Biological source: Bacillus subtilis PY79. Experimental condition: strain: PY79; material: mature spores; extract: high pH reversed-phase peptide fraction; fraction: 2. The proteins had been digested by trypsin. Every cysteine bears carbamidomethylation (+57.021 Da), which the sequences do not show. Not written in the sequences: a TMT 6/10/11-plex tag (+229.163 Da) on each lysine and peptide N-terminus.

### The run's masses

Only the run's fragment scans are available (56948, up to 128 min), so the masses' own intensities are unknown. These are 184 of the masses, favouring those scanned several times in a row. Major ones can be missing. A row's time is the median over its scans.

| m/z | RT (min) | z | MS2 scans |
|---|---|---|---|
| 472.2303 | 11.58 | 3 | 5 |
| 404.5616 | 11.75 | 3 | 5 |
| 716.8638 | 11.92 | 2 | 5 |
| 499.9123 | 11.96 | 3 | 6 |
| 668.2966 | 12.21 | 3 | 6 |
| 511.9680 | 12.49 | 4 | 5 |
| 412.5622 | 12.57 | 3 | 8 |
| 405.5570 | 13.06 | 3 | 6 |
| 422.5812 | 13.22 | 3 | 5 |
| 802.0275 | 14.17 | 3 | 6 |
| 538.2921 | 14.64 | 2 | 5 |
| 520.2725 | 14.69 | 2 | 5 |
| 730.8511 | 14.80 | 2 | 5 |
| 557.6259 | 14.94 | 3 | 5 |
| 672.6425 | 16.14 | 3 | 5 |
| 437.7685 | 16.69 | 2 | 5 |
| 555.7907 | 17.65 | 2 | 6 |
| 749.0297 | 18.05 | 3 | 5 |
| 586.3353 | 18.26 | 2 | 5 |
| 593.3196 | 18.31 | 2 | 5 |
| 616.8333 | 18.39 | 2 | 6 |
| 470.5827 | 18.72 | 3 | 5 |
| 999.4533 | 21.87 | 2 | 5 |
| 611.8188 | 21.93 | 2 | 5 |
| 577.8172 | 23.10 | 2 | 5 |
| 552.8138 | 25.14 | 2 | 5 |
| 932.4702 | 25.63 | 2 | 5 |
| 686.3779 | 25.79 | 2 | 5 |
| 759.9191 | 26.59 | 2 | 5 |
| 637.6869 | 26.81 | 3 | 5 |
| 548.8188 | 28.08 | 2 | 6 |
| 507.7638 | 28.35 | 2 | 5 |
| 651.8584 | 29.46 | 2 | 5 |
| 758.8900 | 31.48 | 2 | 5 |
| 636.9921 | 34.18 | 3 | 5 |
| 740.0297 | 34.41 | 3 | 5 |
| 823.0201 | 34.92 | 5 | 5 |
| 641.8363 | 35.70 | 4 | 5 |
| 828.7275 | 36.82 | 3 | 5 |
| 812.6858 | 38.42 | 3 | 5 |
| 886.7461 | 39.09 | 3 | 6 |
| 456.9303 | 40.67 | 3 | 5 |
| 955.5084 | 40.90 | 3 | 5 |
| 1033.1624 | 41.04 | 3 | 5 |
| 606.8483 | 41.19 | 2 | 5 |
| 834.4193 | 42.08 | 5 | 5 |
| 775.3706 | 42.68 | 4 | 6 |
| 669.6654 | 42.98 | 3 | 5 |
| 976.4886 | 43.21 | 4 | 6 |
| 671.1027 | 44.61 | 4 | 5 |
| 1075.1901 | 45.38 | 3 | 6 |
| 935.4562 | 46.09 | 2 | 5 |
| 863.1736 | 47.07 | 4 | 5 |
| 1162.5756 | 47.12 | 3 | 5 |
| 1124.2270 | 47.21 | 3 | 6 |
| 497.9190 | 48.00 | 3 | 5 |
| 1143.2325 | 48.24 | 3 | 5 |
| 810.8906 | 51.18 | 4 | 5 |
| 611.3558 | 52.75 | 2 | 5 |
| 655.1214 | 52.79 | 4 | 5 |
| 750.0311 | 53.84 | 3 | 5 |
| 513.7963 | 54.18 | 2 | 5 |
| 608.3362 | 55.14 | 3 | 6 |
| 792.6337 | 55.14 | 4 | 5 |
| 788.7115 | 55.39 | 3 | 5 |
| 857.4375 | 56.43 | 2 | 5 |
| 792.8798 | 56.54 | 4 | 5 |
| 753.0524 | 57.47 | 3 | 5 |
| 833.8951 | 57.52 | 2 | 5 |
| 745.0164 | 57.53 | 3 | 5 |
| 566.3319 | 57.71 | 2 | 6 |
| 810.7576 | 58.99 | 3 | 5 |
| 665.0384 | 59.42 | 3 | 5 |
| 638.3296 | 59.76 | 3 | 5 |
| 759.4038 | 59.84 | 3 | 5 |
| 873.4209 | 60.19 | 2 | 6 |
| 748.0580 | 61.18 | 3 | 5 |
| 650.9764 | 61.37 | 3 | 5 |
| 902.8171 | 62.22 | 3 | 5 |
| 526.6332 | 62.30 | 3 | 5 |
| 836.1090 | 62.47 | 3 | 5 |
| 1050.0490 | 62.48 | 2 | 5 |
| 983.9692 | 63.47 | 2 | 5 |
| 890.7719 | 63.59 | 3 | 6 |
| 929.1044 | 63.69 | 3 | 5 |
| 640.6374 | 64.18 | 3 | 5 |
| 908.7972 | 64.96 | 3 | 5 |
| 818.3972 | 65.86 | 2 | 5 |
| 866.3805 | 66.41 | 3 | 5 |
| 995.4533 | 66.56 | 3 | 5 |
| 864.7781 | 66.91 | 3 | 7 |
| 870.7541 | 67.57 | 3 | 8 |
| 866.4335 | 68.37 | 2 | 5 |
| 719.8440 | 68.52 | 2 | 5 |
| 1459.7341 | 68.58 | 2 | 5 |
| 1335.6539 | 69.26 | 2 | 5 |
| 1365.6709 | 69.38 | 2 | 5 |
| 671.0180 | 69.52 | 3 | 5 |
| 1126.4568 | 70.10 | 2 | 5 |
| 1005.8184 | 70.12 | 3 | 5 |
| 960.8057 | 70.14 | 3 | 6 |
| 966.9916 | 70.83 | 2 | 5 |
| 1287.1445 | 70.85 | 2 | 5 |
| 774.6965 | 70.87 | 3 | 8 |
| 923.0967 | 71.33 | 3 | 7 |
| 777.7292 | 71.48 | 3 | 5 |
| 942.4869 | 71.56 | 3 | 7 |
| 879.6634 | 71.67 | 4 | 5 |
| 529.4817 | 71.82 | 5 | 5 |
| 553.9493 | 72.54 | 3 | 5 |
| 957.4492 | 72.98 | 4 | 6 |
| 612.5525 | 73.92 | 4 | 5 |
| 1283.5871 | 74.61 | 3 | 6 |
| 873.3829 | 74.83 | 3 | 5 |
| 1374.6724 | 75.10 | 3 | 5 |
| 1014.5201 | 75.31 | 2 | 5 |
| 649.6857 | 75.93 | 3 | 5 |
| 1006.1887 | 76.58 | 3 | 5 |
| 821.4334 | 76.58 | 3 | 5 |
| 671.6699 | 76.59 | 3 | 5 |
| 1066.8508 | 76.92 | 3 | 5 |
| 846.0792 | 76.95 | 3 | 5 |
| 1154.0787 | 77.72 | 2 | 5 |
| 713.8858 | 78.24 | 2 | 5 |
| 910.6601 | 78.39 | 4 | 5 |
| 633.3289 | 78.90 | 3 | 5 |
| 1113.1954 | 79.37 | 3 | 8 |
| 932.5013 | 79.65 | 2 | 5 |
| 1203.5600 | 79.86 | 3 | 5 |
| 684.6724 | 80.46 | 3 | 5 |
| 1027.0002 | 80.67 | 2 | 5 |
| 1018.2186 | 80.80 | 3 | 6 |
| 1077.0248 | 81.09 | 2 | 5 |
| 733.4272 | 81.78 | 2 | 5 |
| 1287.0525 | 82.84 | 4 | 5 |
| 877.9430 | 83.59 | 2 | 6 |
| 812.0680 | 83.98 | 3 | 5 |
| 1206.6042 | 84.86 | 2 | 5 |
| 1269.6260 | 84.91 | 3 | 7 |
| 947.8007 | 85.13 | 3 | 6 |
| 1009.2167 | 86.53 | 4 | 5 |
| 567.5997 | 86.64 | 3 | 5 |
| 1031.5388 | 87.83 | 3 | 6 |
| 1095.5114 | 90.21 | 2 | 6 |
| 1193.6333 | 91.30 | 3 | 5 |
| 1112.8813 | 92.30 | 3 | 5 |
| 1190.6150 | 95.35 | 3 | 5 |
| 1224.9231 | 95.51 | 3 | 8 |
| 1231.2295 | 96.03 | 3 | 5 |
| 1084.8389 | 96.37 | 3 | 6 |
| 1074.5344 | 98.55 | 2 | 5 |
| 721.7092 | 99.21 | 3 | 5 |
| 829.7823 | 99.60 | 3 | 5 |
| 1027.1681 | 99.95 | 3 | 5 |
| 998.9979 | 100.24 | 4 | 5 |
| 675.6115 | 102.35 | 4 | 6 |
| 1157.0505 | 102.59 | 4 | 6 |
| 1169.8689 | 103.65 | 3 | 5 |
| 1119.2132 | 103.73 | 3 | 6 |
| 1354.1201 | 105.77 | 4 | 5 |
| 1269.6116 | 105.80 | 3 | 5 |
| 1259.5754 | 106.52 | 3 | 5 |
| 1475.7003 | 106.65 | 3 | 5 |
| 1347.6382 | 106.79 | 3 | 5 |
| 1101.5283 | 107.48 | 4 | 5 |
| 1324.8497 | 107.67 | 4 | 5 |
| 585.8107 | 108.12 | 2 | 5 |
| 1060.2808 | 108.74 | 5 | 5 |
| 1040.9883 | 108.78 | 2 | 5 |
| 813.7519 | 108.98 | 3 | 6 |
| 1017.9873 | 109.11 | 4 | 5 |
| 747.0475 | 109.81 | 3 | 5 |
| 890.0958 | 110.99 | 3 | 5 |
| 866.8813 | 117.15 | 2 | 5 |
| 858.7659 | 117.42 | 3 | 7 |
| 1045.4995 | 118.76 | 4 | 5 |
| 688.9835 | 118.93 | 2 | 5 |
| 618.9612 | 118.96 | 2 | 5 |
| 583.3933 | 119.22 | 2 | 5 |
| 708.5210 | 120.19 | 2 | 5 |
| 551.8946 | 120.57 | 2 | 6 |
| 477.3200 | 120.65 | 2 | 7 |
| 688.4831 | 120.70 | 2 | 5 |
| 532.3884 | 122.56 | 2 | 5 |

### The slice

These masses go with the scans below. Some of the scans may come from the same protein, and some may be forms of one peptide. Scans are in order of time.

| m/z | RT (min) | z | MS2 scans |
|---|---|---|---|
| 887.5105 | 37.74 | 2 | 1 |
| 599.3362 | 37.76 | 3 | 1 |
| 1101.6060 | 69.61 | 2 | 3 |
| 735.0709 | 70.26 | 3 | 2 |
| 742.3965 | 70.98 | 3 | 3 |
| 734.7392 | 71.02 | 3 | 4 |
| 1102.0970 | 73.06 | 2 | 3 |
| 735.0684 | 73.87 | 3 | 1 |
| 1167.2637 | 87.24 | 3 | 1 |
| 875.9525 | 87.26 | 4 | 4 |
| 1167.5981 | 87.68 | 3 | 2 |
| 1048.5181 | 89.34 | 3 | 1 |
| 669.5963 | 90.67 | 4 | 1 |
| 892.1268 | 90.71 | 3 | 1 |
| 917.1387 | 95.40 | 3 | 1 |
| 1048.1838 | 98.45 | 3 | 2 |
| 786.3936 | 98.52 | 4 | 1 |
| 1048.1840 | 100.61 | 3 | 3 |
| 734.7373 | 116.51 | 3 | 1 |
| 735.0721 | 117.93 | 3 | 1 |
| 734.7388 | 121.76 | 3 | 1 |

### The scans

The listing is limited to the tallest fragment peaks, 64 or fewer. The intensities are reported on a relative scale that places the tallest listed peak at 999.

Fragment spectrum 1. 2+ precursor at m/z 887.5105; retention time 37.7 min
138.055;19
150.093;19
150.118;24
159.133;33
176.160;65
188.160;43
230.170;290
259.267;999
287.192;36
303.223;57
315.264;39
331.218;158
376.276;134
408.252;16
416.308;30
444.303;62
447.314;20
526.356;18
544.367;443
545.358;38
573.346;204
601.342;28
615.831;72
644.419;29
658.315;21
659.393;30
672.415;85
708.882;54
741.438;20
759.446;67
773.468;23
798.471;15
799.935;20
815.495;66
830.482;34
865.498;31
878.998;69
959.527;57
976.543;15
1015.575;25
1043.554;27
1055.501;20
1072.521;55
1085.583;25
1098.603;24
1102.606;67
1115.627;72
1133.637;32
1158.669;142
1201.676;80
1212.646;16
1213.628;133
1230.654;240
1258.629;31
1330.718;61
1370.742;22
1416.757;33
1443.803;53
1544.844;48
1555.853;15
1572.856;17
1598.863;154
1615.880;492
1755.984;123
Best candidate: TIEVSAERDPAK
Certainty: 99%
Protein: Glyceraldehyde-3-phosphate dehydrogenase 1 (gapA, P09124)
Peak labels:
230.170,cleaved tag
303.223,a1
331.218,b1
376.276,y1
416.308,a2
444.303,b2
447.314,y2
526.356,y3-H2O
544.367,y3
573.346,b3
601.342,y9 2+
615.831,b9 2+
644.419,a4
659.393,y4
672.415,b4
741.438,b5-H2O
759.446,b5
798.471,y5-NH3
815.495,y5
830.482,b6
878.998,precursor-NH3 2+
959.527,b7
1015.575,y7
1085.583,y8-NH3
1098.603,b8-NH3
1102.606,y8
1115.627,b8
1201.676,y9
1212.646,b9-H2O
1213.628,b9-NH3
1230.654,b9
1330.718,y10
1443.803,y11

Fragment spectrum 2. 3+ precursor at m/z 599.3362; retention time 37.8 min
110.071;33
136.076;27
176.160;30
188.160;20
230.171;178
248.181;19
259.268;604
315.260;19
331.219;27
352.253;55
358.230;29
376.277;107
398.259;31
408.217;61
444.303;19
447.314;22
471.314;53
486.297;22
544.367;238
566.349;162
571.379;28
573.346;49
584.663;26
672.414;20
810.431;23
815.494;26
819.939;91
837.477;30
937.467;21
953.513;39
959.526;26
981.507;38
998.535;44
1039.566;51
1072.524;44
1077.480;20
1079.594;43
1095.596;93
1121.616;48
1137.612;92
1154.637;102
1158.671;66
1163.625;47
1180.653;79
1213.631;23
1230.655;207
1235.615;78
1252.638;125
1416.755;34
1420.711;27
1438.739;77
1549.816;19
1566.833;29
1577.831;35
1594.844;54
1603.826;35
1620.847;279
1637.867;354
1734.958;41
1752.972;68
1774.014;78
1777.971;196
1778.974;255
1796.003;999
Best candidate: TIEVSAERDPAK, carrying a sodium ion in place of a proton (+21.982 Da) at an undetermined site
Certainty: 40%
Protein: Glyceraldehyde-3-phosphate dehydrogenase 1 (gapA, P09124), if the peptide is right
Peak labels:
230.171,cleaved tag
331.219,b1
376.277,y1
444.303,b2
447.314,y2
544.367,y3
573.346,b3
672.414,b4
815.494,y5
953.513,a7
981.507,b7
1137.612,b8
1235.615,b9-NH3
1252.638,b9
1796.003,precursor

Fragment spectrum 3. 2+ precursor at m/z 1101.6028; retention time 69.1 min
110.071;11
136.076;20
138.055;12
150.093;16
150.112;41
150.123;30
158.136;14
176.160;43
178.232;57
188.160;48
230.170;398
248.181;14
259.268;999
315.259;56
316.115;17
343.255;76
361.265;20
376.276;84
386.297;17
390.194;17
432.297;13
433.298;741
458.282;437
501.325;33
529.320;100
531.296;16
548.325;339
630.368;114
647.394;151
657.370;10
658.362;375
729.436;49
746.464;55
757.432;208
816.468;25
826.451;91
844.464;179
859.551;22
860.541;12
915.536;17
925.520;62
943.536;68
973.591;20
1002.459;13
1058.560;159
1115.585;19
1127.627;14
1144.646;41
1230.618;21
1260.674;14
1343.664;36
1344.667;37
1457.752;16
Best candidate: LDAEVSVDGNNLVVN(+0.98)GK
Certainty: 99%
Protein: Glyceraldehyde-3-phosphate dehydrogenase 1 (gapA, P09124)
Peak labels:
230.170,cleaved tag
315.259,a1
316.115,internal-DAE
343.255,b1
376.276,y1
433.298,y2
458.282,b2
501.325,a3
529.320,b3
531.296,y3-NH3
548.325,y3
630.368,y4-NH3
647.394,y4
658.362,b4
729.436,y5-NH3
746.464,y5
757.432,b5
816.468,a6
826.451,b6-H2O
844.464,b6
859.551,y6
915.536,a7
925.520,b7-H2O
943.536,b7
973.591,y7
1058.560,b8
1115.585,b9
1127.627,y9-NH3
1144.646,y9
1343.664,b11
1344.667,b11 iso1

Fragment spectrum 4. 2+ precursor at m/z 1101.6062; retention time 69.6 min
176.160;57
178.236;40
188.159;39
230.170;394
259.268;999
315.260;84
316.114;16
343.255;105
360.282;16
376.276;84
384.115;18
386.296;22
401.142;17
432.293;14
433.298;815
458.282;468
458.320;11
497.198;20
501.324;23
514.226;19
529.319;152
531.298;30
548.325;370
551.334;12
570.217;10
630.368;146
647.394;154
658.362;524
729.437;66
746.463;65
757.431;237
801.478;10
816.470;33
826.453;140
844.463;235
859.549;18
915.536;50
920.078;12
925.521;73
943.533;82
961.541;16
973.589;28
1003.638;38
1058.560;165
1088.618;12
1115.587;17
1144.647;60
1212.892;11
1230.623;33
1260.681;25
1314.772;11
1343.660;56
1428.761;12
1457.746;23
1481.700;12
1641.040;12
The same precursor as scan 3. Recurring here: that scan's y1, y2, y3, y4, y5, y6, y7 and y9.
Best candidate: LDAEVSVDGNNLVVN(+0.98)GK
Certainty: 99%
Protein: Glyceraldehyde-3-phosphate dehydrogenase 1 (gapA, P09124)
Peak labels:
230.170,cleaved tag
315.260,a1
316.114,internal-DAE
343.255,b1
376.276,y1
401.142,internal-DGNN
433.298,y2
458.282,b2
501.324,a3
529.319,b3
531.298,y3-NH3
548.325,y3
630.368,y4-NH3
647.394,y4
658.362,b4
729.437,y5-NH3
746.463,y5
757.431,b5
816.470,a6
826.453,b6-H2O
844.463,b6
859.549,y6
915.536,a7
925.521,b7-H2O
943.533,b7
973.589,y7
1058.560,b8
1115.587,b9
1144.647,y9
1343.660,b11
1428.761,y12-NH3

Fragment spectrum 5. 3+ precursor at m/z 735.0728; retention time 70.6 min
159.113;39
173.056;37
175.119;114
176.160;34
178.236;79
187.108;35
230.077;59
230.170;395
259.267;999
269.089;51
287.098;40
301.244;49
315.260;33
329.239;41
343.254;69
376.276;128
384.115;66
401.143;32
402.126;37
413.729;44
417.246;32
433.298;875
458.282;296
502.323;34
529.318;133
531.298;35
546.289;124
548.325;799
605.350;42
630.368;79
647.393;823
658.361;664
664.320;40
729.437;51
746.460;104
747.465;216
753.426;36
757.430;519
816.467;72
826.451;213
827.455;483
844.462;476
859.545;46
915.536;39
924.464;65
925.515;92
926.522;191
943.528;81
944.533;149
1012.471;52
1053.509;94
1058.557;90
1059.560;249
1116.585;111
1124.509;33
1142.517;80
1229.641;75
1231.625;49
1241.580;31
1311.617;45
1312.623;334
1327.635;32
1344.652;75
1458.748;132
Best candidate: LDAEVSVDGNNLVVN(+0.98)GK picked at isotope +1
Certainty: 65%
Alternative assignments: LDAEVSVDGNN(+0.98)LVVN(+0.98)GK (prob. 20%); LDAEVSVDGN(+0.98)NLVVN(+0.98)GK (prob. 5%)
Protein: Glyceraldehyde-3-phosphate dehydrogenase 1 (gapA, P09124)
Peak labels, assuming the first:
159.113,internal-VS-CO
173.056,internal-DG
187.108,internal-VS
230.170,cleaved tag
287.098,internal-DGN
315.260,a1
343.254,b1
376.276,y1
401.143,internal-DGNN
433.298,y2
458.282,b2
529.318,b3
531.298,y3-NH3
548.325,y3
630.368,y4-NH3
647.393,y4
658.361,b4
729.437,y5-NH3
746.460,y5
747.465,y5 iso1
757.430,b5
816.467,a6
826.451,b6-H2O
827.455,b6-H2O iso1
844.462,b6
859.545,y6
915.536,a7
925.515,b7-H2O
926.522,b7-H2O iso1
943.528,b7
944.533,b7 iso1
1058.557,b8
1059.560,b8 iso1

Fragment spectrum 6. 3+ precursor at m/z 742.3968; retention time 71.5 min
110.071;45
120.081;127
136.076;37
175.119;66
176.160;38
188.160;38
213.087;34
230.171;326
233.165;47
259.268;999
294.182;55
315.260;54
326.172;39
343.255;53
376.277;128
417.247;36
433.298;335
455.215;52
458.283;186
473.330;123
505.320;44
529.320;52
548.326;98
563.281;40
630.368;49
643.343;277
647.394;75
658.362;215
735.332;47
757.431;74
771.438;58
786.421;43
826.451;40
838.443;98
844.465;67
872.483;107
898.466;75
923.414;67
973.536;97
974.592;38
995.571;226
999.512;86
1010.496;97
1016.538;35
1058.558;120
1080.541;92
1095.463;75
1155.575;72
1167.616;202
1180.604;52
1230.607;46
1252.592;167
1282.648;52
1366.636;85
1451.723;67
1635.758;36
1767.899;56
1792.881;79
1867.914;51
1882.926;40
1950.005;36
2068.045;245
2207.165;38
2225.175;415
Best candidate: unknown

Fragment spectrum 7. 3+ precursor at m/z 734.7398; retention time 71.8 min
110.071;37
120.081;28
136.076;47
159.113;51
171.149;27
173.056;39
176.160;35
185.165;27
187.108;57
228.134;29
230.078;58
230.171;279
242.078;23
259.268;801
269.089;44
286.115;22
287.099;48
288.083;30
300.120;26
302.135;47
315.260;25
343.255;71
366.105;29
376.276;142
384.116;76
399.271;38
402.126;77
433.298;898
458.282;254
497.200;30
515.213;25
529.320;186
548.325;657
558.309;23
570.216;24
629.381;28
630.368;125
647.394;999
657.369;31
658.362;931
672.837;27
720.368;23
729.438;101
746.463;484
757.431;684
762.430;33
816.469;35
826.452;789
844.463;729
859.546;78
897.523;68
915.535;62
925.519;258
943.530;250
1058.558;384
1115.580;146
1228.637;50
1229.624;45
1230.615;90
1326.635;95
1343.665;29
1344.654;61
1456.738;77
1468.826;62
The same neutral mass as scan 4, in a different charge state, but 2 min later. The peaks in common include that scan's b9, b11, y1, y2, y3, y4, y5 and y6.
Best candidate: LDAEVSVDGNNLVVN(+0.98)GK
Certainty: 99%
Protein: Glyceraldehyde-3-phosphate dehydrogenase 1 (gapA, P09124)
Peak labels:
159.113,internal-VS-CO
173.056,internal-DG
187.108,internal-VS
228.134,internal-NL
230.171,cleaved tag
286.115,internal-GNN
287.099,internal-DGN
302.135,internal-SVD
315.260,a1
343.255,b1
376.276,y1
433.298,y2
458.282,b2
529.320,b3
548.325,y3
629.381,y4-H2O
630.368,y4-NH3
647.394,y4
658.362,b4
729.438,y5-NH3
746.463,y5
757.431,b5
816.469,a6
826.452,b6-H2O
844.463,b6
859.546,y6
915.535,a7
925.519,b7-H2O
943.530,b7
1058.558,b8
1115.580,b9
1229.624,b10
1326.635,b11-NH3
1343.665,b11
1456.738,b12

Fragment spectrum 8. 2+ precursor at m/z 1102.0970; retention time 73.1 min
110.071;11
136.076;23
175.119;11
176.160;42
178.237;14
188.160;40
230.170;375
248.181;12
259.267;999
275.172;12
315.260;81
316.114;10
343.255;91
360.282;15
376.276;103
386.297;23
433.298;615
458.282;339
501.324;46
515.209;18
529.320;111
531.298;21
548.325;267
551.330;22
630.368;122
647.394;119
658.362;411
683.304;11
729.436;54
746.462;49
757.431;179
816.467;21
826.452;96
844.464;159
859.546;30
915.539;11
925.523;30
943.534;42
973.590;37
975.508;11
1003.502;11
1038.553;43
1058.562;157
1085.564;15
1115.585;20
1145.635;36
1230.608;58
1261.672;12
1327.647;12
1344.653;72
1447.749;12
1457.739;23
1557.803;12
Compared with scan 4, the neutral mass is about 0.98 Da heavier. Shared peaks include scan 4's b9, y1, y2, y3, y4, y5, y6 and y7. Moved by the same mass: scan 4's b11 to 1344.653, y9 to 1145.635.
Best candidate: LDAEVSVDGN(+0.98)NLVVN(+0.98)GK
Certainty: 99%
Protein: Glyceraldehyde-3-phosphate dehydrogenase 1 (gapA, P09124)
Peak labels:
230.170,cleaved tag
315.260,a1
316.114,internal-DAE
343.255,b1
376.276,y1
433.298,y2
458.282,b2
501.324,a3
529.320,b3
531.298,y3-NH3
548.325,y3
630.368,y4-NH3
647.394,y4
658.362,b4
729.436,y5-NH3
746.462,y5
757.431,b5
816.467,a6
826.452,b6-H2O
844.464,b6
859.546,y6
915.539,a7
925.523,b7-H2O
943.534,b7
973.590,y7
1058.562,b8
1115.585,b9
1145.635,y9
1230.608,b10
1344.653,b11
1457.739,b12

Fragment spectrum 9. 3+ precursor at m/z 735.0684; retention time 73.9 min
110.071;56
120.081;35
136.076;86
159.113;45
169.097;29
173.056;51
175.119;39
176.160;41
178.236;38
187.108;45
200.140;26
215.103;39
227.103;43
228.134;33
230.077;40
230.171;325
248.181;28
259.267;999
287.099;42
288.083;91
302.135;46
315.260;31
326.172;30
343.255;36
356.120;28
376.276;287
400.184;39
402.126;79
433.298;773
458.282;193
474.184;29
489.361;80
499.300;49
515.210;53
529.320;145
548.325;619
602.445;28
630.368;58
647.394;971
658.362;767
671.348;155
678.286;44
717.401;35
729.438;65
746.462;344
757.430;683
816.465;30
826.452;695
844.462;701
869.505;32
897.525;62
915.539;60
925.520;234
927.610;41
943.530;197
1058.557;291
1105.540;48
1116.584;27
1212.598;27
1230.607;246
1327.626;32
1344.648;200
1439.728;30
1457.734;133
The same neutral mass as scan 8, in a different charge state. The peaks in common include scan 8's b10, b11, b12, y1, y2, y3, y4 and y5.
Best candidate: LDAEVSVDGN(+0.98)NLVVN(+0.98)GK
Certainty: 95%
Protein: Glyceraldehyde-3-phosphate dehydrogenase 1 (gapA, P09124)
Peak labels:
159.113,internal-VS-CO
169.097,internal-VS-H2O
173.056,internal-DG
187.108,internal-VS
200.140,internal-NL-CO
215.103,internal-VD
228.134,internal-NL
230.077,internal-N(+0.98)N
230.171,cleaved tag
287.099,internal-GN(+0.98)N
288.083,internal-DGN(+0.98)
302.135,internal-SVD
315.260,a1
343.255,b1
376.276,y1
400.184,internal-GN(+0.98)NL
402.126,internal-DGN(+0.98)N
433.298,y2
458.282,b2
529.320,b3
548.325,y3
630.368,y4-NH3
647.394,y4
658.362,b4
729.438,y5-NH3
746.462,y5
757.430,b5
816.465,a6
826.452,b6-H2O
844.462,b6
915.539,a7
925.520,b7-H2O
943.530,b7
1058.557,b8
1212.598,b10-H2O
1230.607,b10
1327.626,b11-NH3
1344.648,b11
1439.728,b12-H2O
1457.734,b12

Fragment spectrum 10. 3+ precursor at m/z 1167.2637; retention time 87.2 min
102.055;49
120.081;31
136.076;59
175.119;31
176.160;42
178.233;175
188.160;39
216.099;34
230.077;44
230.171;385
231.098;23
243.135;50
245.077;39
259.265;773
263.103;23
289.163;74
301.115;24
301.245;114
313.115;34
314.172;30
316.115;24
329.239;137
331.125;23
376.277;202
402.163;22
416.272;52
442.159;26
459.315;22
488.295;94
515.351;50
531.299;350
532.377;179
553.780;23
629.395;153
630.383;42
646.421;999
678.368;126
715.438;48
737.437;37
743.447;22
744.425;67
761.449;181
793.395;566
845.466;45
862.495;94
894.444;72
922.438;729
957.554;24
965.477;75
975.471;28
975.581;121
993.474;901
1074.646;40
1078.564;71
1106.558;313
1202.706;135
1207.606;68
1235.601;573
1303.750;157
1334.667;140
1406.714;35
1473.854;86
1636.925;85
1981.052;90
Best candidate: VSDFDEALEVANNTEYGLTGAVITN(+0.98)NRK
Certainty: 90%
Alternative assignments: VSDFDEALEVANNTEYGLTGAVITNN(+0.98)RK (prob. 5%)
The peaks do not settle the modification site.
Protein: 1-pyrroline-5-carboxylate dehydrogenase 2 (putC, P94391)
Peak labels, assuming the first:
102.055,imm(E)
120.081,imm(F)
136.076,imm(Y)
216.099,internal-NT
230.077,internal-N(+0.98)N
230.171,cleaved tag
231.098,internal-TE
243.135,internal-LE
245.077,internal-DE
263.103,internal-DF
301.245,a1
313.115,internal-TN(+0.98)N-H2O
314.172,internal-EAL
316.115,internal-DEA
329.239,b1
331.125,internal-TN(+0.98)N
376.277,y1
416.272,b2
488.295,y6 2+
515.351,y2-NH3
531.299,b3
532.377,y2
629.395,y3-NH3
646.421,y3
678.368,b4
737.437,y12 2+
744.425,y4-NH3
761.449,y4
793.395,b5
845.466,y5-NH3
862.495,y5
894.444,a6
922.438,b6
965.477,a7
975.471,b7-H2O
975.581,y6
993.474,b7
1074.646,y7
1078.564,a8
1106.558,b8
1202.706,y9
1207.606,a9
1235.601,b9
1303.750,y10
1334.667,b10
1473.854,y12
1636.925,y13
1981.052,y16

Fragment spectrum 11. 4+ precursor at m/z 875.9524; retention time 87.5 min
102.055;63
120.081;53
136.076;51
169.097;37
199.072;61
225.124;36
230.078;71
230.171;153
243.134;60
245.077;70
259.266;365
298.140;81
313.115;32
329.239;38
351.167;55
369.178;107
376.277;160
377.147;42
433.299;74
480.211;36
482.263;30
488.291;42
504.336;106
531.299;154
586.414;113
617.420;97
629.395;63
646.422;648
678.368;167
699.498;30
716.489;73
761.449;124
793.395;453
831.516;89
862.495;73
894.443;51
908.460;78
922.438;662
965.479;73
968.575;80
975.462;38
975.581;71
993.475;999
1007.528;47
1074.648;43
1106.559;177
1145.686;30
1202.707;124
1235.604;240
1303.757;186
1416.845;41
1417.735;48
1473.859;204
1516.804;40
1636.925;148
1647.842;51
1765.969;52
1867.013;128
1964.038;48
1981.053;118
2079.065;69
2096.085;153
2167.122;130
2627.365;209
Relative to scan 10, the neutral mass is about 1.01 Da heavier. Shared peaks include that scan's y6, y6 2+, y7, y9, y10, y12, y13 and y16.
Best candidate: VSDFDEALEVAN(+0.98)NTEYGLTGAVITN(+0.98)NRK
Certainty: 50%
Alternative assignments: VSDFDEALEVANN(+0.98)TEYGLTGAVITN(+0.98)NRK (prob. 30%); VSDFDEALEVANNTEYGLTGAVITN(+0.98)NRK picked at isotope +1 (prob. 15%)
Protein: 1-pyrroline-5-carboxylate dehydrogenase 2 (putC, P94391)
Peak labels, assuming the first:
102.055,imm(E)
120.081,imm(F)
136.076,imm(Y)
225.124,internal-LE-H2O
230.078,internal-N(+0.98)N
230.171,cleaved tag
243.134,internal-LE
245.077,internal-DE
329.239,b1
376.277,y1
488.291,y6 2+
531.299,b3
629.395,y3-NH3
646.422,y3
678.368,b4
761.449,y4
793.395,b5
862.495,y5
894.443,a6
922.438,b6
965.479,a7
975.462,b7-H2O
975.581,y6
993.475,b7
1074.648,y7
1106.559,b8
1145.686,y8
1202.707,y9
1235.604,b9
1303.757,y10
1416.845,y11
1473.859,y12
1636.925,y13
1765.969,y14
1867.013,y15
1964.038,y16-NH3
1981.053,y16
2079.065,y17-NH3
2096.085,y17
2167.122,y18

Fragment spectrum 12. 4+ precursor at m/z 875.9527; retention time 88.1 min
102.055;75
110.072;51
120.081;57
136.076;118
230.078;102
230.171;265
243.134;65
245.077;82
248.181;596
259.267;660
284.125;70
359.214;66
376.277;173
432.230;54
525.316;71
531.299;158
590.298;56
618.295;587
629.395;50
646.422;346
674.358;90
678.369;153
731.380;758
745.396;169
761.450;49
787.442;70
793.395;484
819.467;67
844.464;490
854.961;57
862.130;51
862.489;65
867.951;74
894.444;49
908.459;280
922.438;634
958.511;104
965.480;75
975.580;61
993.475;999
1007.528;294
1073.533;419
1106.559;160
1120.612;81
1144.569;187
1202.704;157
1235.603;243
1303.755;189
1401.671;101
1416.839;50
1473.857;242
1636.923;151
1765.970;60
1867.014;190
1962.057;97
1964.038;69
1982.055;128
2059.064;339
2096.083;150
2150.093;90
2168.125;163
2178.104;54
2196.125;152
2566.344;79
Best candidate: VSDFDEALEVANNTEYGLTGAVITN(+0.98)NRK picked at isotope +1
Certainty: 35%
Alternative assignments: VSDFDEALEVAN(+0.98)NTEYGLTGAVITN(+0.98)NRK (prob. 25%); VSDFDEALEVANN(+0.98)TEYGLTGAVITN(+0.98)NRK (prob. 25%)
Protein: 1-pyrroline-5-carboxylate dehydrogenase 2 (putC, P94391)
Peak labels, assuming the first:
102.055,imm(E)
120.081,imm(F)
136.076,imm(Y)
230.171,cleaved tag
376.277,y1
531.299,b3
629.395,y3-NH3
646.422,y3
678.369,b4
761.450,y4
793.395,b5
862.489,y5
894.444,a6
922.438,b6
965.480,a7
975.580,y6
993.475,b7
1106.559,b8
1202.704,y9
1235.603,b9
1303.755,y10
1416.839,y11
1473.857,y12
1636.923,y13
1765.970,y14
1867.014,y15
1964.038,y16-NH3

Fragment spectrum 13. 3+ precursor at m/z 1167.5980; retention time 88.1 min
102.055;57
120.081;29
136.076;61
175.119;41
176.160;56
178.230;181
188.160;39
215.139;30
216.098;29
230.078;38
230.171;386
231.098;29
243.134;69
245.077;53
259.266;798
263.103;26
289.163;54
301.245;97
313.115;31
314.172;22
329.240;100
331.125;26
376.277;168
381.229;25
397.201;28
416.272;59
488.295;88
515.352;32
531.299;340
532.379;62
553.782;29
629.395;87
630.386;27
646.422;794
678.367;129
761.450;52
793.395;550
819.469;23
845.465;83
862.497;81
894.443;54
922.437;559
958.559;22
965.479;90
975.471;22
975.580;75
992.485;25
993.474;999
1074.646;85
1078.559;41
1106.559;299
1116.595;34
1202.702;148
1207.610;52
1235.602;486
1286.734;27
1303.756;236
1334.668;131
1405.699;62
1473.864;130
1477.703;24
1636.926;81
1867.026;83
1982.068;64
Against scan 10, the neutral mass is about 1.00 Da heavier. The peaks in common include scan 10's y5, y6, y6 2+, y7, y9, y10, y12 and y13.
Best candidate: VSDFDEALEVANN(+0.98)TEYGLTGAVITN(+0.98)NRK
Certainty: 65%
Alternative assignments: VSDFDEALEVAN(+0.98)NTEYGLTGAVITN(+0.98)NRK (prob. 20%); VSDFDEALEVANNTEYGLTGAVITN(+0.98)NRK picked at isotope +1 (prob. 10%)
Protein: 1-pyrroline-5-carboxylate dehydrogenase 2 (putC, P94391)
Peak labels, assuming the first:
102.055,imm(E)
120.081,imm(F)
136.076,imm(Y)
215.139,internal-LT
230.078,internal-NN(+0.98)
230.171,cleaved tag
231.098,internal-TE
243.134,internal-LE
245.077,internal-DE
263.103,internal-DF
301.245,a1
313.115,internal-NN(+0.98)T-H2O
314.172,internal-EAL
329.240,b1
331.125,internal-NN(+0.98)T
376.277,y1
381.229,y4 2+
416.272,b2
488.295,y6 2+
515.352,y2-NH3
531.299,b3
532.379,y2
629.395,y3-NH3
646.422,y3
678.367,b4
761.450,y4
793.395,b5
845.465,y5-NH3
862.497,y5
894.443,a6
922.437,b6
958.559,y6-NH3
965.479,a7
975.471,b7-H2O
975.580,y6
993.474,b7
1074.646,y7
1078.559,a8
1106.559,b8
1202.702,y9
1207.610,a9
1235.602,b9
1286.734,y10-NH3
1303.756,y10
1334.668,b10
1405.699,b11
1473.864,y12
1636.926,y13
1867.026,y15

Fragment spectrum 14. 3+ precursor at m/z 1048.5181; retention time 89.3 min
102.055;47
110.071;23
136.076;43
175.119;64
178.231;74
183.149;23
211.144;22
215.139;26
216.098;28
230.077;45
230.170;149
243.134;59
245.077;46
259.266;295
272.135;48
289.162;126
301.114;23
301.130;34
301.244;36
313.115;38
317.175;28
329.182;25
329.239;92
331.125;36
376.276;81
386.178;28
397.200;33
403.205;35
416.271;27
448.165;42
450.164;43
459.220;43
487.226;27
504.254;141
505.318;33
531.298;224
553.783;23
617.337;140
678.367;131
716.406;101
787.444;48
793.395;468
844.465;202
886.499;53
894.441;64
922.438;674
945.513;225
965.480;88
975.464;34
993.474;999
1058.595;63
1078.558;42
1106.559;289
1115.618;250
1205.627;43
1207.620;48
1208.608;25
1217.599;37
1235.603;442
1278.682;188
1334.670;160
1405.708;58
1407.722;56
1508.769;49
Best candidate: VSDFDEALEVANN(+0.98)TEYGLTGAVITNNR picked at isotope +1
Certainty: 55%
Alternative assignments: VSDFDEALEVAN(+0.98)NTEYGLTGAVITNNR picked at isotope +1 (prob. 30%)
Protein: 1-pyrroline-5-carboxylate dehydrogenase 2 (putC, P94391)
Peak labels, assuming the first:
102.055,imm(E)
136.076,imm(Y)
175.119,y1
215.139,internal-LT
216.098,internal-TN
230.077,internal-NN(+0.98)
230.170,cleaved tag
243.134,internal-LE
245.077,internal-DE
272.135,y2-NH3
289.162,y2
301.114,internal-ANN(+0.98)
301.244,a1
313.115,internal-NN(+0.98)T-H2O
329.182,internal-ITN
329.239,b1
331.125,internal-NN(+0.98)T
386.178,y3-NH3
403.205,y3
416.271,b2
487.226,y4-NH3
504.254,y4
531.298,b3
617.337,y5
678.367,b4
716.406,y6
787.444,y7
793.395,b5
844.465,y8
894.441,a6
922.438,b6
945.513,y9
965.480,a7
975.464,b7-H2O
993.474,b7
1058.595,y10
1078.558,a8
1106.559,b8
1115.618,y11
1217.599,b9-H2O
1235.603,b9
1278.682,y12
1334.670,b10
1405.708,b11
1407.722,y13
1508.769,y14

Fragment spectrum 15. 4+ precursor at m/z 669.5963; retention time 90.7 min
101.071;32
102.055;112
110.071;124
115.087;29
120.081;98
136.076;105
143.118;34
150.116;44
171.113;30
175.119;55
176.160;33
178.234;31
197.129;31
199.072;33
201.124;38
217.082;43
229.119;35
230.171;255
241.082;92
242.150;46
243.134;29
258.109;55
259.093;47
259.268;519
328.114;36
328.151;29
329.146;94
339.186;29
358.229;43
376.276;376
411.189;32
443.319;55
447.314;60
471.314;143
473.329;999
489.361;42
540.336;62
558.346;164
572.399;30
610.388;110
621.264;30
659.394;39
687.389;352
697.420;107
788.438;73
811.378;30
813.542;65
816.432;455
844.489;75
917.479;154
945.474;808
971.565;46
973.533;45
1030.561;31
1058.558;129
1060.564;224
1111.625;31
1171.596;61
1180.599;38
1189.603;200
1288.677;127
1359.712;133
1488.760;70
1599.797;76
Best candidate: AGLSEEELQEAVESEFSHPK picked at isotope +1
Certainty: 99%
Protein: Uncharacterized protein YitQ (yitQ, O06752)
Peak labels:
101.071,imm(Q)
102.055,imm(E)
110.071,imm(H)
120.081,imm(F)
143.118,internal-GL-CO
171.113,internal-GL
199.072,internal-SE-H2O
201.124,internal-LS
217.082,internal-SE
229.119,internal-VE
230.171,cleaved tag
241.082,internal-EE-H2O
242.150,internal-LQ
243.134,internal-EL
258.109,internal-QE
259.093,internal-EE
329.146,internal-QEA
358.229,b2
376.276,y1
443.319,a3
471.314,b3
473.329,y2
540.336,b4-H2O
558.346,b4
610.388,y3
659.394,a5
687.389,b5
697.420,y4
788.438,a6
816.432,b6
844.489,y5
917.479,a7
945.474,b7
973.533,y6
1030.561,a8
1058.558,b8
1060.564,y7
1171.596,y8-H2O
1189.603,y8
1288.677,y9
1359.712,y10
1488.760,y11
1599.797,y12-NH3

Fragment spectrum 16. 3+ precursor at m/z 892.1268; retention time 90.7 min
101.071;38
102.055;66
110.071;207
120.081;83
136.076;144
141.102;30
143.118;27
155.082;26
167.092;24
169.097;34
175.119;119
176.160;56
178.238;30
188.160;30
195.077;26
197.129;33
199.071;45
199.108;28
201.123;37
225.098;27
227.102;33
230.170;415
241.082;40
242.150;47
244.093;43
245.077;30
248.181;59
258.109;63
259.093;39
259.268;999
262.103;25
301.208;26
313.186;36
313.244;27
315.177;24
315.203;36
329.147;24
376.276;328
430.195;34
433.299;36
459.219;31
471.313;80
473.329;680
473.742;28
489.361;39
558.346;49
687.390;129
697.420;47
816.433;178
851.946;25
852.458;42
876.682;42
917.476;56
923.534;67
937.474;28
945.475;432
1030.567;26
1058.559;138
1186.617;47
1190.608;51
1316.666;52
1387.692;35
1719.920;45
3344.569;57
Best candidate: AGLSEEELQEAVESEFSHPK
Certainty: 99%
Protein: Uncharacterized protein YitQ (yitQ, O06752)
Peak labels:
101.071,imm(Q)
102.055,imm(E)
110.071,imm(H)
120.081,imm(F)
201.123,internal-LS
225.098,internal-SH
230.170,cleaved tag
241.082,internal-EE-H2O
242.150,internal-LQ
258.109,internal-QE
259.093,internal-EE
301.208,b1
329.147,internal-QEA
376.276,y1
471.313,b3
473.329,y2
558.346,b4
687.390,b5
697.420,y4
816.433,b6
917.476,a7
945.475,b7
1030.567,a8
1058.559,b8
1186.617,b9

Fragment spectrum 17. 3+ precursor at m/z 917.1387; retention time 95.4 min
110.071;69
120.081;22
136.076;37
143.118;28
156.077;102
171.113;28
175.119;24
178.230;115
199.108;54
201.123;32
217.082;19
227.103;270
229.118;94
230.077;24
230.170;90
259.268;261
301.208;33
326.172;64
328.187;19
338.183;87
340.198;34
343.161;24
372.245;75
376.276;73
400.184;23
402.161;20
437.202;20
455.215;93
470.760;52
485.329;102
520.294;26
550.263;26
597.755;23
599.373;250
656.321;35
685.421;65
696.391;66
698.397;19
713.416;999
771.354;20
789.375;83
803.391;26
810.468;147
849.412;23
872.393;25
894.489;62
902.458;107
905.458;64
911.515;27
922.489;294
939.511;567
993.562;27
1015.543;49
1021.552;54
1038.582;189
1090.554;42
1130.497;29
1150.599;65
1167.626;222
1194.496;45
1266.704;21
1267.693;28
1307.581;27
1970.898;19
Best candidate: AALNNPEVEVVAVNDLTDANMLAH
Certainty: 99%
Protein: Glyceraldehyde-3-phosphate dehydrogenase 1 (gapA, P09124)
Peak labels:
110.071,imm(H)
143.118,internal-VA-CO
156.077,y1
171.113,internal-VA
199.108,internal-PE-CO
201.123,internal-EV-CO
217.082,internal-TD
227.103,internal-PE
229.118,internal-EV
230.077,internal-ND
230.170,cleaved tag
301.208,b1
326.172,internal-PEV
328.187,internal-VEV
340.198,y3
343.161,internal-NDL
372.245,b2
400.184,internal-AVND
402.161,internal-TDAN
455.215,internal-PEVE
485.329,b3
599.373,b4
656.321,y6
685.421,a5
696.391,b5-NH3
713.416,b5
771.354,y7
810.468,b6
872.393,y8
911.515,a7
922.489,b7-NH3
939.511,b7
1021.552,b8-NH3
1038.582,b8
1150.599,b9-NH3
1167.626,b9
1266.704,b10

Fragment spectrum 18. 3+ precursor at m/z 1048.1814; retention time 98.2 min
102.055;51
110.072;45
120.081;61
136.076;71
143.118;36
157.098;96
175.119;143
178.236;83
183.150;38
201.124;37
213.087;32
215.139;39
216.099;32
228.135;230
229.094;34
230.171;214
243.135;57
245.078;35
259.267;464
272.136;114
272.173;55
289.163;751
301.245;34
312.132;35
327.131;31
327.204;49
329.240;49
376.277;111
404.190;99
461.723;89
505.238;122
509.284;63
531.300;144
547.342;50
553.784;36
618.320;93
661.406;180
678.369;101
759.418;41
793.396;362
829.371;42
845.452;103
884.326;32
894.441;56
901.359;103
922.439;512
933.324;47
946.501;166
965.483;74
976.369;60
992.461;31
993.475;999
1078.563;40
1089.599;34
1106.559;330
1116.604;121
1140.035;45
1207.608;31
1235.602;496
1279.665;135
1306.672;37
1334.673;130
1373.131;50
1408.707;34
Against scan 10, the neutral mass is about 357.25 Da lighter. The peaks in common include scan 10's b3, b4, b5, b6, b7, b8, b9 and b10. Shifted by that mass: that scan's y5 to 505.238 (y4 here), y6 to 618.320 (y5 here), y9 to 845.452 (y8 here), y10 to 946.501 (y9 here), y12 to 1116.604 (y11 here).
Best candidate: VSDFDEALEVANNTEYGLTGAVITN(+0.98)NR
Certainty: 99%
Protein: 1-pyrroline-5-carboxylate dehydrogenase 2 (putC, P94391)
Peak labels:
102.055,imm(E)
120.081,imm(F)
136.076,imm(Y)
175.119,y1
215.139,internal-LT
216.099,internal-NT
228.135,internal-GAV
229.094,internal-NN
230.171,cleaved tag
243.135,internal-LE
245.078,internal-DE
272.136,y2-NH3
289.163,y2
301.245,a1
329.240,b1
404.190,y3
505.238,y4
531.300,b3
618.320,y5
678.369,b4
793.396,b5
845.452,y8
894.441,a6
922.439,b6
946.501,y9
965.483,a7
993.475,b7
1078.563,a8
1106.559,b8
1116.604,y11
1207.608,a9
1235.602,b9
1279.665,y12
1306.672,a10
1334.673,b10
1408.707,y13

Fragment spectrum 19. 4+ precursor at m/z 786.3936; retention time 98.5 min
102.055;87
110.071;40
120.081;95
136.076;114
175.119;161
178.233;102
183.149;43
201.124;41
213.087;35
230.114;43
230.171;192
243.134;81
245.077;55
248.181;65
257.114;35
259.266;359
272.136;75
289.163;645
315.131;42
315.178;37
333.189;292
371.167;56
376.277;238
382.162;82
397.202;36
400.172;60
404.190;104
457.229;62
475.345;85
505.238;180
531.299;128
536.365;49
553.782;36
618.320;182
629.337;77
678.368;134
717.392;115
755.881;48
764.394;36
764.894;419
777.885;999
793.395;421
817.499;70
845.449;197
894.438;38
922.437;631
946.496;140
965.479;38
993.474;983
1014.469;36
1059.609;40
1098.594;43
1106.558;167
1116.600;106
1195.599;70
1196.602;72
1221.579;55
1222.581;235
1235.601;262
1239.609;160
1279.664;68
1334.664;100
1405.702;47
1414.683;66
The same neutral mass as scan 18, in a different charge state and at about the same time. Shared peaks include that scan's y2, y3, y4, y5, y8, y9, y11 and y12.
Best candidate: VSDFDEALEVANNTEYGLTGAVITN(+0.98)NR
Certainty: 99%
Protein: 1-pyrroline-5-carboxylate dehydrogenase 2 (putC, P94391)
Peak labels:
102.055,imm(E)
120.081,imm(F)
136.076,imm(Y)
175.119,y1
230.114,internal-TGA
230.171,cleaved tag
243.134,internal-LE
245.077,internal-DE
272.136,y2-NH3
289.163,y2
404.190,y3
505.238,y4
531.299,b3
618.320,y5
678.368,b4
717.392,y6
793.395,b5
845.449,y8
894.438,a6
922.437,b6
946.496,y9
965.479,a7
993.474,b7
1098.594,y11-H2O
1106.558,b8
1116.600,y11
1235.601,b9
1279.664,y12
1334.664,b10
1405.702,b11

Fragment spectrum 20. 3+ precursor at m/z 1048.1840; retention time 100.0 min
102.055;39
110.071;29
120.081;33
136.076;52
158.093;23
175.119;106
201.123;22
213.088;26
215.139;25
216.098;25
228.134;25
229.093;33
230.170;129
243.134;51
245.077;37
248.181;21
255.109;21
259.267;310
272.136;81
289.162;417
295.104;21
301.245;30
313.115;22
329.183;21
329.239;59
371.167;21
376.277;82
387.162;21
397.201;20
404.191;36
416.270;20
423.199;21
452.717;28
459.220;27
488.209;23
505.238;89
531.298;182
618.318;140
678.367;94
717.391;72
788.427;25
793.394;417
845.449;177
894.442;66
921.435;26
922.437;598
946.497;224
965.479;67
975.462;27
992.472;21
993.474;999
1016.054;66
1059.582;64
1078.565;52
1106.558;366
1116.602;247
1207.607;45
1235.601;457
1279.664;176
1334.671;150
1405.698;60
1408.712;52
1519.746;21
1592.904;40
The same precursor as scan 18, but 2 min later. Shared peaks include that scan's y3, y4, y5, y8, y9, y11, y12 and y13.
Best candidate: VSDFDEALEVANNTEYGLTGAVITN(+0.98)NR
Certainty: 99%
Protein: 1-pyrroline-5-carboxylate dehydrogenase 2 (putC, P94391)
Peak labels:
102.055,imm(E)
120.081,imm(F)
136.076,imm(Y)
158.093,y1-NH3
175.119,y1
215.139,internal-LT
216.098,internal-NT
228.134,internal-GAV
229.093,internal-NN
230.170,cleaved tag
243.134,internal-LE
245.077,internal-DE
272.136,y2-NH3
289.162,y2
301.245,a1
329.183,internal-GLTG
329.239,b1
387.162,y3-NH3
404.191,y3
416.270,b2
488.209,y4-NH3
505.238,y4
531.298,b3
618.318,y5
678.367,b4
717.391,y6
788.427,y7
793.394,b5
845.449,y8
894.442,a6
922.437,b6
946.497,y9
965.479,a7
975.462,b7-H2O
993.474,b7
1059.582,y10
1078.565,a8
1106.558,b8
1116.602,y11
1207.607,a9
1235.601,b9
1279.664,y12
1334.671,b10
1405.698,b11
1408.712,y13
1519.746,b12

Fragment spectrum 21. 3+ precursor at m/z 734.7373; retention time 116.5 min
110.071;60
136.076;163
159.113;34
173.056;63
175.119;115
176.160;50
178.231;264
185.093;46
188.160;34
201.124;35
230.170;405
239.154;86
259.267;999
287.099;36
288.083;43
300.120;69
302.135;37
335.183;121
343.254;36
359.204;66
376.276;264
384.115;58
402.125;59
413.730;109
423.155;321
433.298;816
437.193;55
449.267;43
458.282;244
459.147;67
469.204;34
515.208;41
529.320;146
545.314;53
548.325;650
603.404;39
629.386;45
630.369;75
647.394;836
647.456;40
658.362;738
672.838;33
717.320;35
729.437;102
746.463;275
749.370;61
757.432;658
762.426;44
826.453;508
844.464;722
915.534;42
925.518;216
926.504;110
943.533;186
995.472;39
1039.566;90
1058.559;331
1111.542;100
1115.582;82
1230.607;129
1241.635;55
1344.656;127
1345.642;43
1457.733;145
Same neutral mass as scan 3, in a different charge state, but 47 min later. Recurring here: scan 3's b7, b8, b9, y1, y2, y3, y4 and y5.
Best candidate: LDAEVSVDGNNLVVN(+0.98)GK
Certainty: 99%
Protein: Glyceraldehyde-3-phosphate dehydrogenase 1 (gapA, P09124)
Peak labels:
173.056,internal-DG
230.170,cleaved tag
287.099,internal-DGN
302.135,internal-SVD
343.254,b1
376.276,y1
433.298,y2
458.282,b2
529.320,b3
548.325,y3
629.386,y4-H2O
630.369,y4-NH3
647.394,y4
658.362,b4
729.437,y5-NH3
746.463,y5
757.432,b5
826.453,b6-H2O
844.464,b6
915.534,a7
925.518,b7-H2O
943.533,b7
1058.559,b8
1115.582,b9

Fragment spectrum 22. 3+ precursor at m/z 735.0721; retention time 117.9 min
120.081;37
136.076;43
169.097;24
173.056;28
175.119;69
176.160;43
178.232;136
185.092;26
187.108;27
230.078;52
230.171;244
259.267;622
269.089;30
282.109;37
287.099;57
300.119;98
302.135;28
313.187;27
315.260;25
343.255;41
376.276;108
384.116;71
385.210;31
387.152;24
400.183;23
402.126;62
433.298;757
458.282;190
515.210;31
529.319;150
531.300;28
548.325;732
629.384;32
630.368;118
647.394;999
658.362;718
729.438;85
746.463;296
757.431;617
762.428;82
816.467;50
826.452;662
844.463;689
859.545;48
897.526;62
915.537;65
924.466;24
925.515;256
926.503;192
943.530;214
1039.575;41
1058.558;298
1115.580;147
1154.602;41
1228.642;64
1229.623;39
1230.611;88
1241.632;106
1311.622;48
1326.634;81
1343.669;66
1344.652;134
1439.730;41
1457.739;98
Best candidate: LDAEVSVDGNNLVVN(+0.98)GK picked at isotope +1
Certainty: 60%
Alternative assignments: LDAEVSVDGNN(+0.98)LVVN(+0.98)GK (prob. 15%); LDAEVSVDGN(+0.98)NLVVN(+0.98)GK (prob. 15%)
Protein: Glyceraldehyde-3-phosphate dehydrogenase 1 (gapA, P09124)
Peak labels, assuming the first:
169.097,internal-VS-H2O
173.056,internal-DG
187.108,internal-VS
230.171,cleaved tag
287.099,internal-DGN
302.135,internal-SVD
315.260,a1
343.255,b1
376.276,y1
433.298,y2
458.282,b2
529.319,b3
531.300,y3-NH3
548.325,y3
629.384,y4-H2O
630.368,y4-NH3
647.394,y4
658.362,b4
729.438,y5-NH3
746.463,y5
757.431,b5
816.467,a6
826.452,b6-H2O
844.463,b6
859.545,y6
915.537,a7
925.515,b7-H2O
943.530,b7
1058.558,b8
1115.580,b9
1229.623,b10
1326.634,b11-NH3
1343.669,b11
1439.730,b12-NH3

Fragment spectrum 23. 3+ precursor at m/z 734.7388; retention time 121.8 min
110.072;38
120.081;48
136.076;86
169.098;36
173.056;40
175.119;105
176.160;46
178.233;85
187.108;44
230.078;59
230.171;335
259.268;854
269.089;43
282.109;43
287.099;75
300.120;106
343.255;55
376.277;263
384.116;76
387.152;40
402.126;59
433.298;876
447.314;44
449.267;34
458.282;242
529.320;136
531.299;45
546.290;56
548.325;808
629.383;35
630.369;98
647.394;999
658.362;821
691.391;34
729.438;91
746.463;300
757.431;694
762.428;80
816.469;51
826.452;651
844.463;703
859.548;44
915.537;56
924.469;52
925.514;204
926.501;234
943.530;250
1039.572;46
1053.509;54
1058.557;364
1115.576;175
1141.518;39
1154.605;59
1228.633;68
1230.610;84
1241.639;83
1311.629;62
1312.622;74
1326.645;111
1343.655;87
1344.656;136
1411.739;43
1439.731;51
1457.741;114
The same precursor as scan 7, but 50 min later. The peaks in common include that scan's b9, b11, y1, y2, y3, y4, y5 and y6.
Best candidate: LDAEVSVDGNNLVVN(+0.98)GK
Certainty: 99%
Protein: Glyceraldehyde-3-phosphate dehydrogenase 1 (gapA, P09124)
Peak labels:
169.098,internal-VS-H2O
173.056,internal-DG
187.108,internal-VS
230.171,cleaved tag
287.099,internal-DGN
343.255,b1
376.277,y1
433.298,y2
458.282,b2
529.320,b3
531.299,y3-NH3
548.325,y3
629.383,y4-H2O
630.369,y4-NH3
647.394,y4
658.362,b4
729.438,y5-NH3
746.463,y5
757.431,b5
816.469,a6
826.452,b6-H2O
844.463,b6
859.548,y6
915.537,a7
925.514,b7-H2O
943.530,b7
1058.557,b8
1115.576,b9
1326.645,b11-NH3
1343.655,b11
1344.656,b11 iso1
1439.731,b12-NH3

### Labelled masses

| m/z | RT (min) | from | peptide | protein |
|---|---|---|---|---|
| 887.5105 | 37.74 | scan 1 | TIEVSAERDPAK | gapA |
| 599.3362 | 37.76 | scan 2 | TIEVSAERDPAK + a sodium ion in place of a proton (+21.982 Da) (site open) (only a guess) | gapA, if the peptide is right |
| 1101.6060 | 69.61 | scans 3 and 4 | LDAEVSVDGNNLVVN(+0.98)GK | gapA |
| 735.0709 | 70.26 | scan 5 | LDAEVSVDGNNLVVN(+0.98)GK picked at isotope +1 (modification uncertain) | gapA |
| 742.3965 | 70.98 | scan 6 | unknown | - |
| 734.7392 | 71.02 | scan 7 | LDAEVSVDGNNLVVN(+0.98)GK | gapA |
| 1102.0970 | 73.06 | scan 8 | LDAEVSVDGN(+0.98)NLVVN(+0.98)GK | gapA |
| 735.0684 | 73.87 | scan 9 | LDAEVSVDGN(+0.98)NLVVN(+0.98)GK | gapA |
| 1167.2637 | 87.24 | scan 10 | VSDFDEALEVANNTEYGLTGAVITN(+0.98)NRK (site uncertain) | putC |
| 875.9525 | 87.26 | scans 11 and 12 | VSDFDEALEVAN(+0.98)NTEYGLTGAVITN(+0.98)NRK (modification uncertain) | putC |
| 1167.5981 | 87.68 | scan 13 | VSDFDEALEVANN(+0.98)TEYGLTGAVITN(+0.98)NRK (modification uncertain) | putC |
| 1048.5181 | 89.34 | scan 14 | VSDFDEALEVANN(+0.98)TEYGLTGAVITNNR picked at isotope +1 (uncertain) | putC |
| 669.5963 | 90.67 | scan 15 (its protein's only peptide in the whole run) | AGLSEEELQEAVESEFSHPK picked at isotope +1 | yitQ (rests on one peptide) |
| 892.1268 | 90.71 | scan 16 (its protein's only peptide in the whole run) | AGLSEEELQEAVESEFSHPK | yitQ (rests on one peptide) |
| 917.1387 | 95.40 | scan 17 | AALNNPEVEVVAVNDLTDANMLAH | gapA |
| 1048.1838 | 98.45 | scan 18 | VSDFDEALEVANNTEYGLTGAVITN(+0.98)NR | putC |
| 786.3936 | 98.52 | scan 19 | VSDFDEALEVANNTEYGLTGAVITN(+0.98)NR | putC |
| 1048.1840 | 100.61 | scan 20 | VSDFDEALEVANNTEYGLTGAVITN(+0.98)NR | putC |
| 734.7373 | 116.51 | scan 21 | LDAEVSVDGNNLVVN(+0.98)GK | gapA |
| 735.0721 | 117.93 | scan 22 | LDAEVSVDGNNLVVN(+0.98)GK picked at isotope +1 (modification uncertain) | gapA |
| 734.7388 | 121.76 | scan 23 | LDAEVSVDGNNLVVN(+0.98)GK | gapA |

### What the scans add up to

- Scans 1, 3, 4, 5, 7, 8, 9, 17, 21, 22 and 23: 3 peptides of Glyceraldehyde-3-phosphate dehydrogenase 1 (gapA, P09124). These scans cover residues 20-43 and 54-82 of its 335 residues. Scan 2 may belong here too.
- Scans 10, 11, 12, 13, 14, 18, 19 and 20: 2 peptides of 1-pyrroline-5-carboxylate dehydrogenase 2 (putC, P94391). These scans cover residues 427-454 of its 515 residues.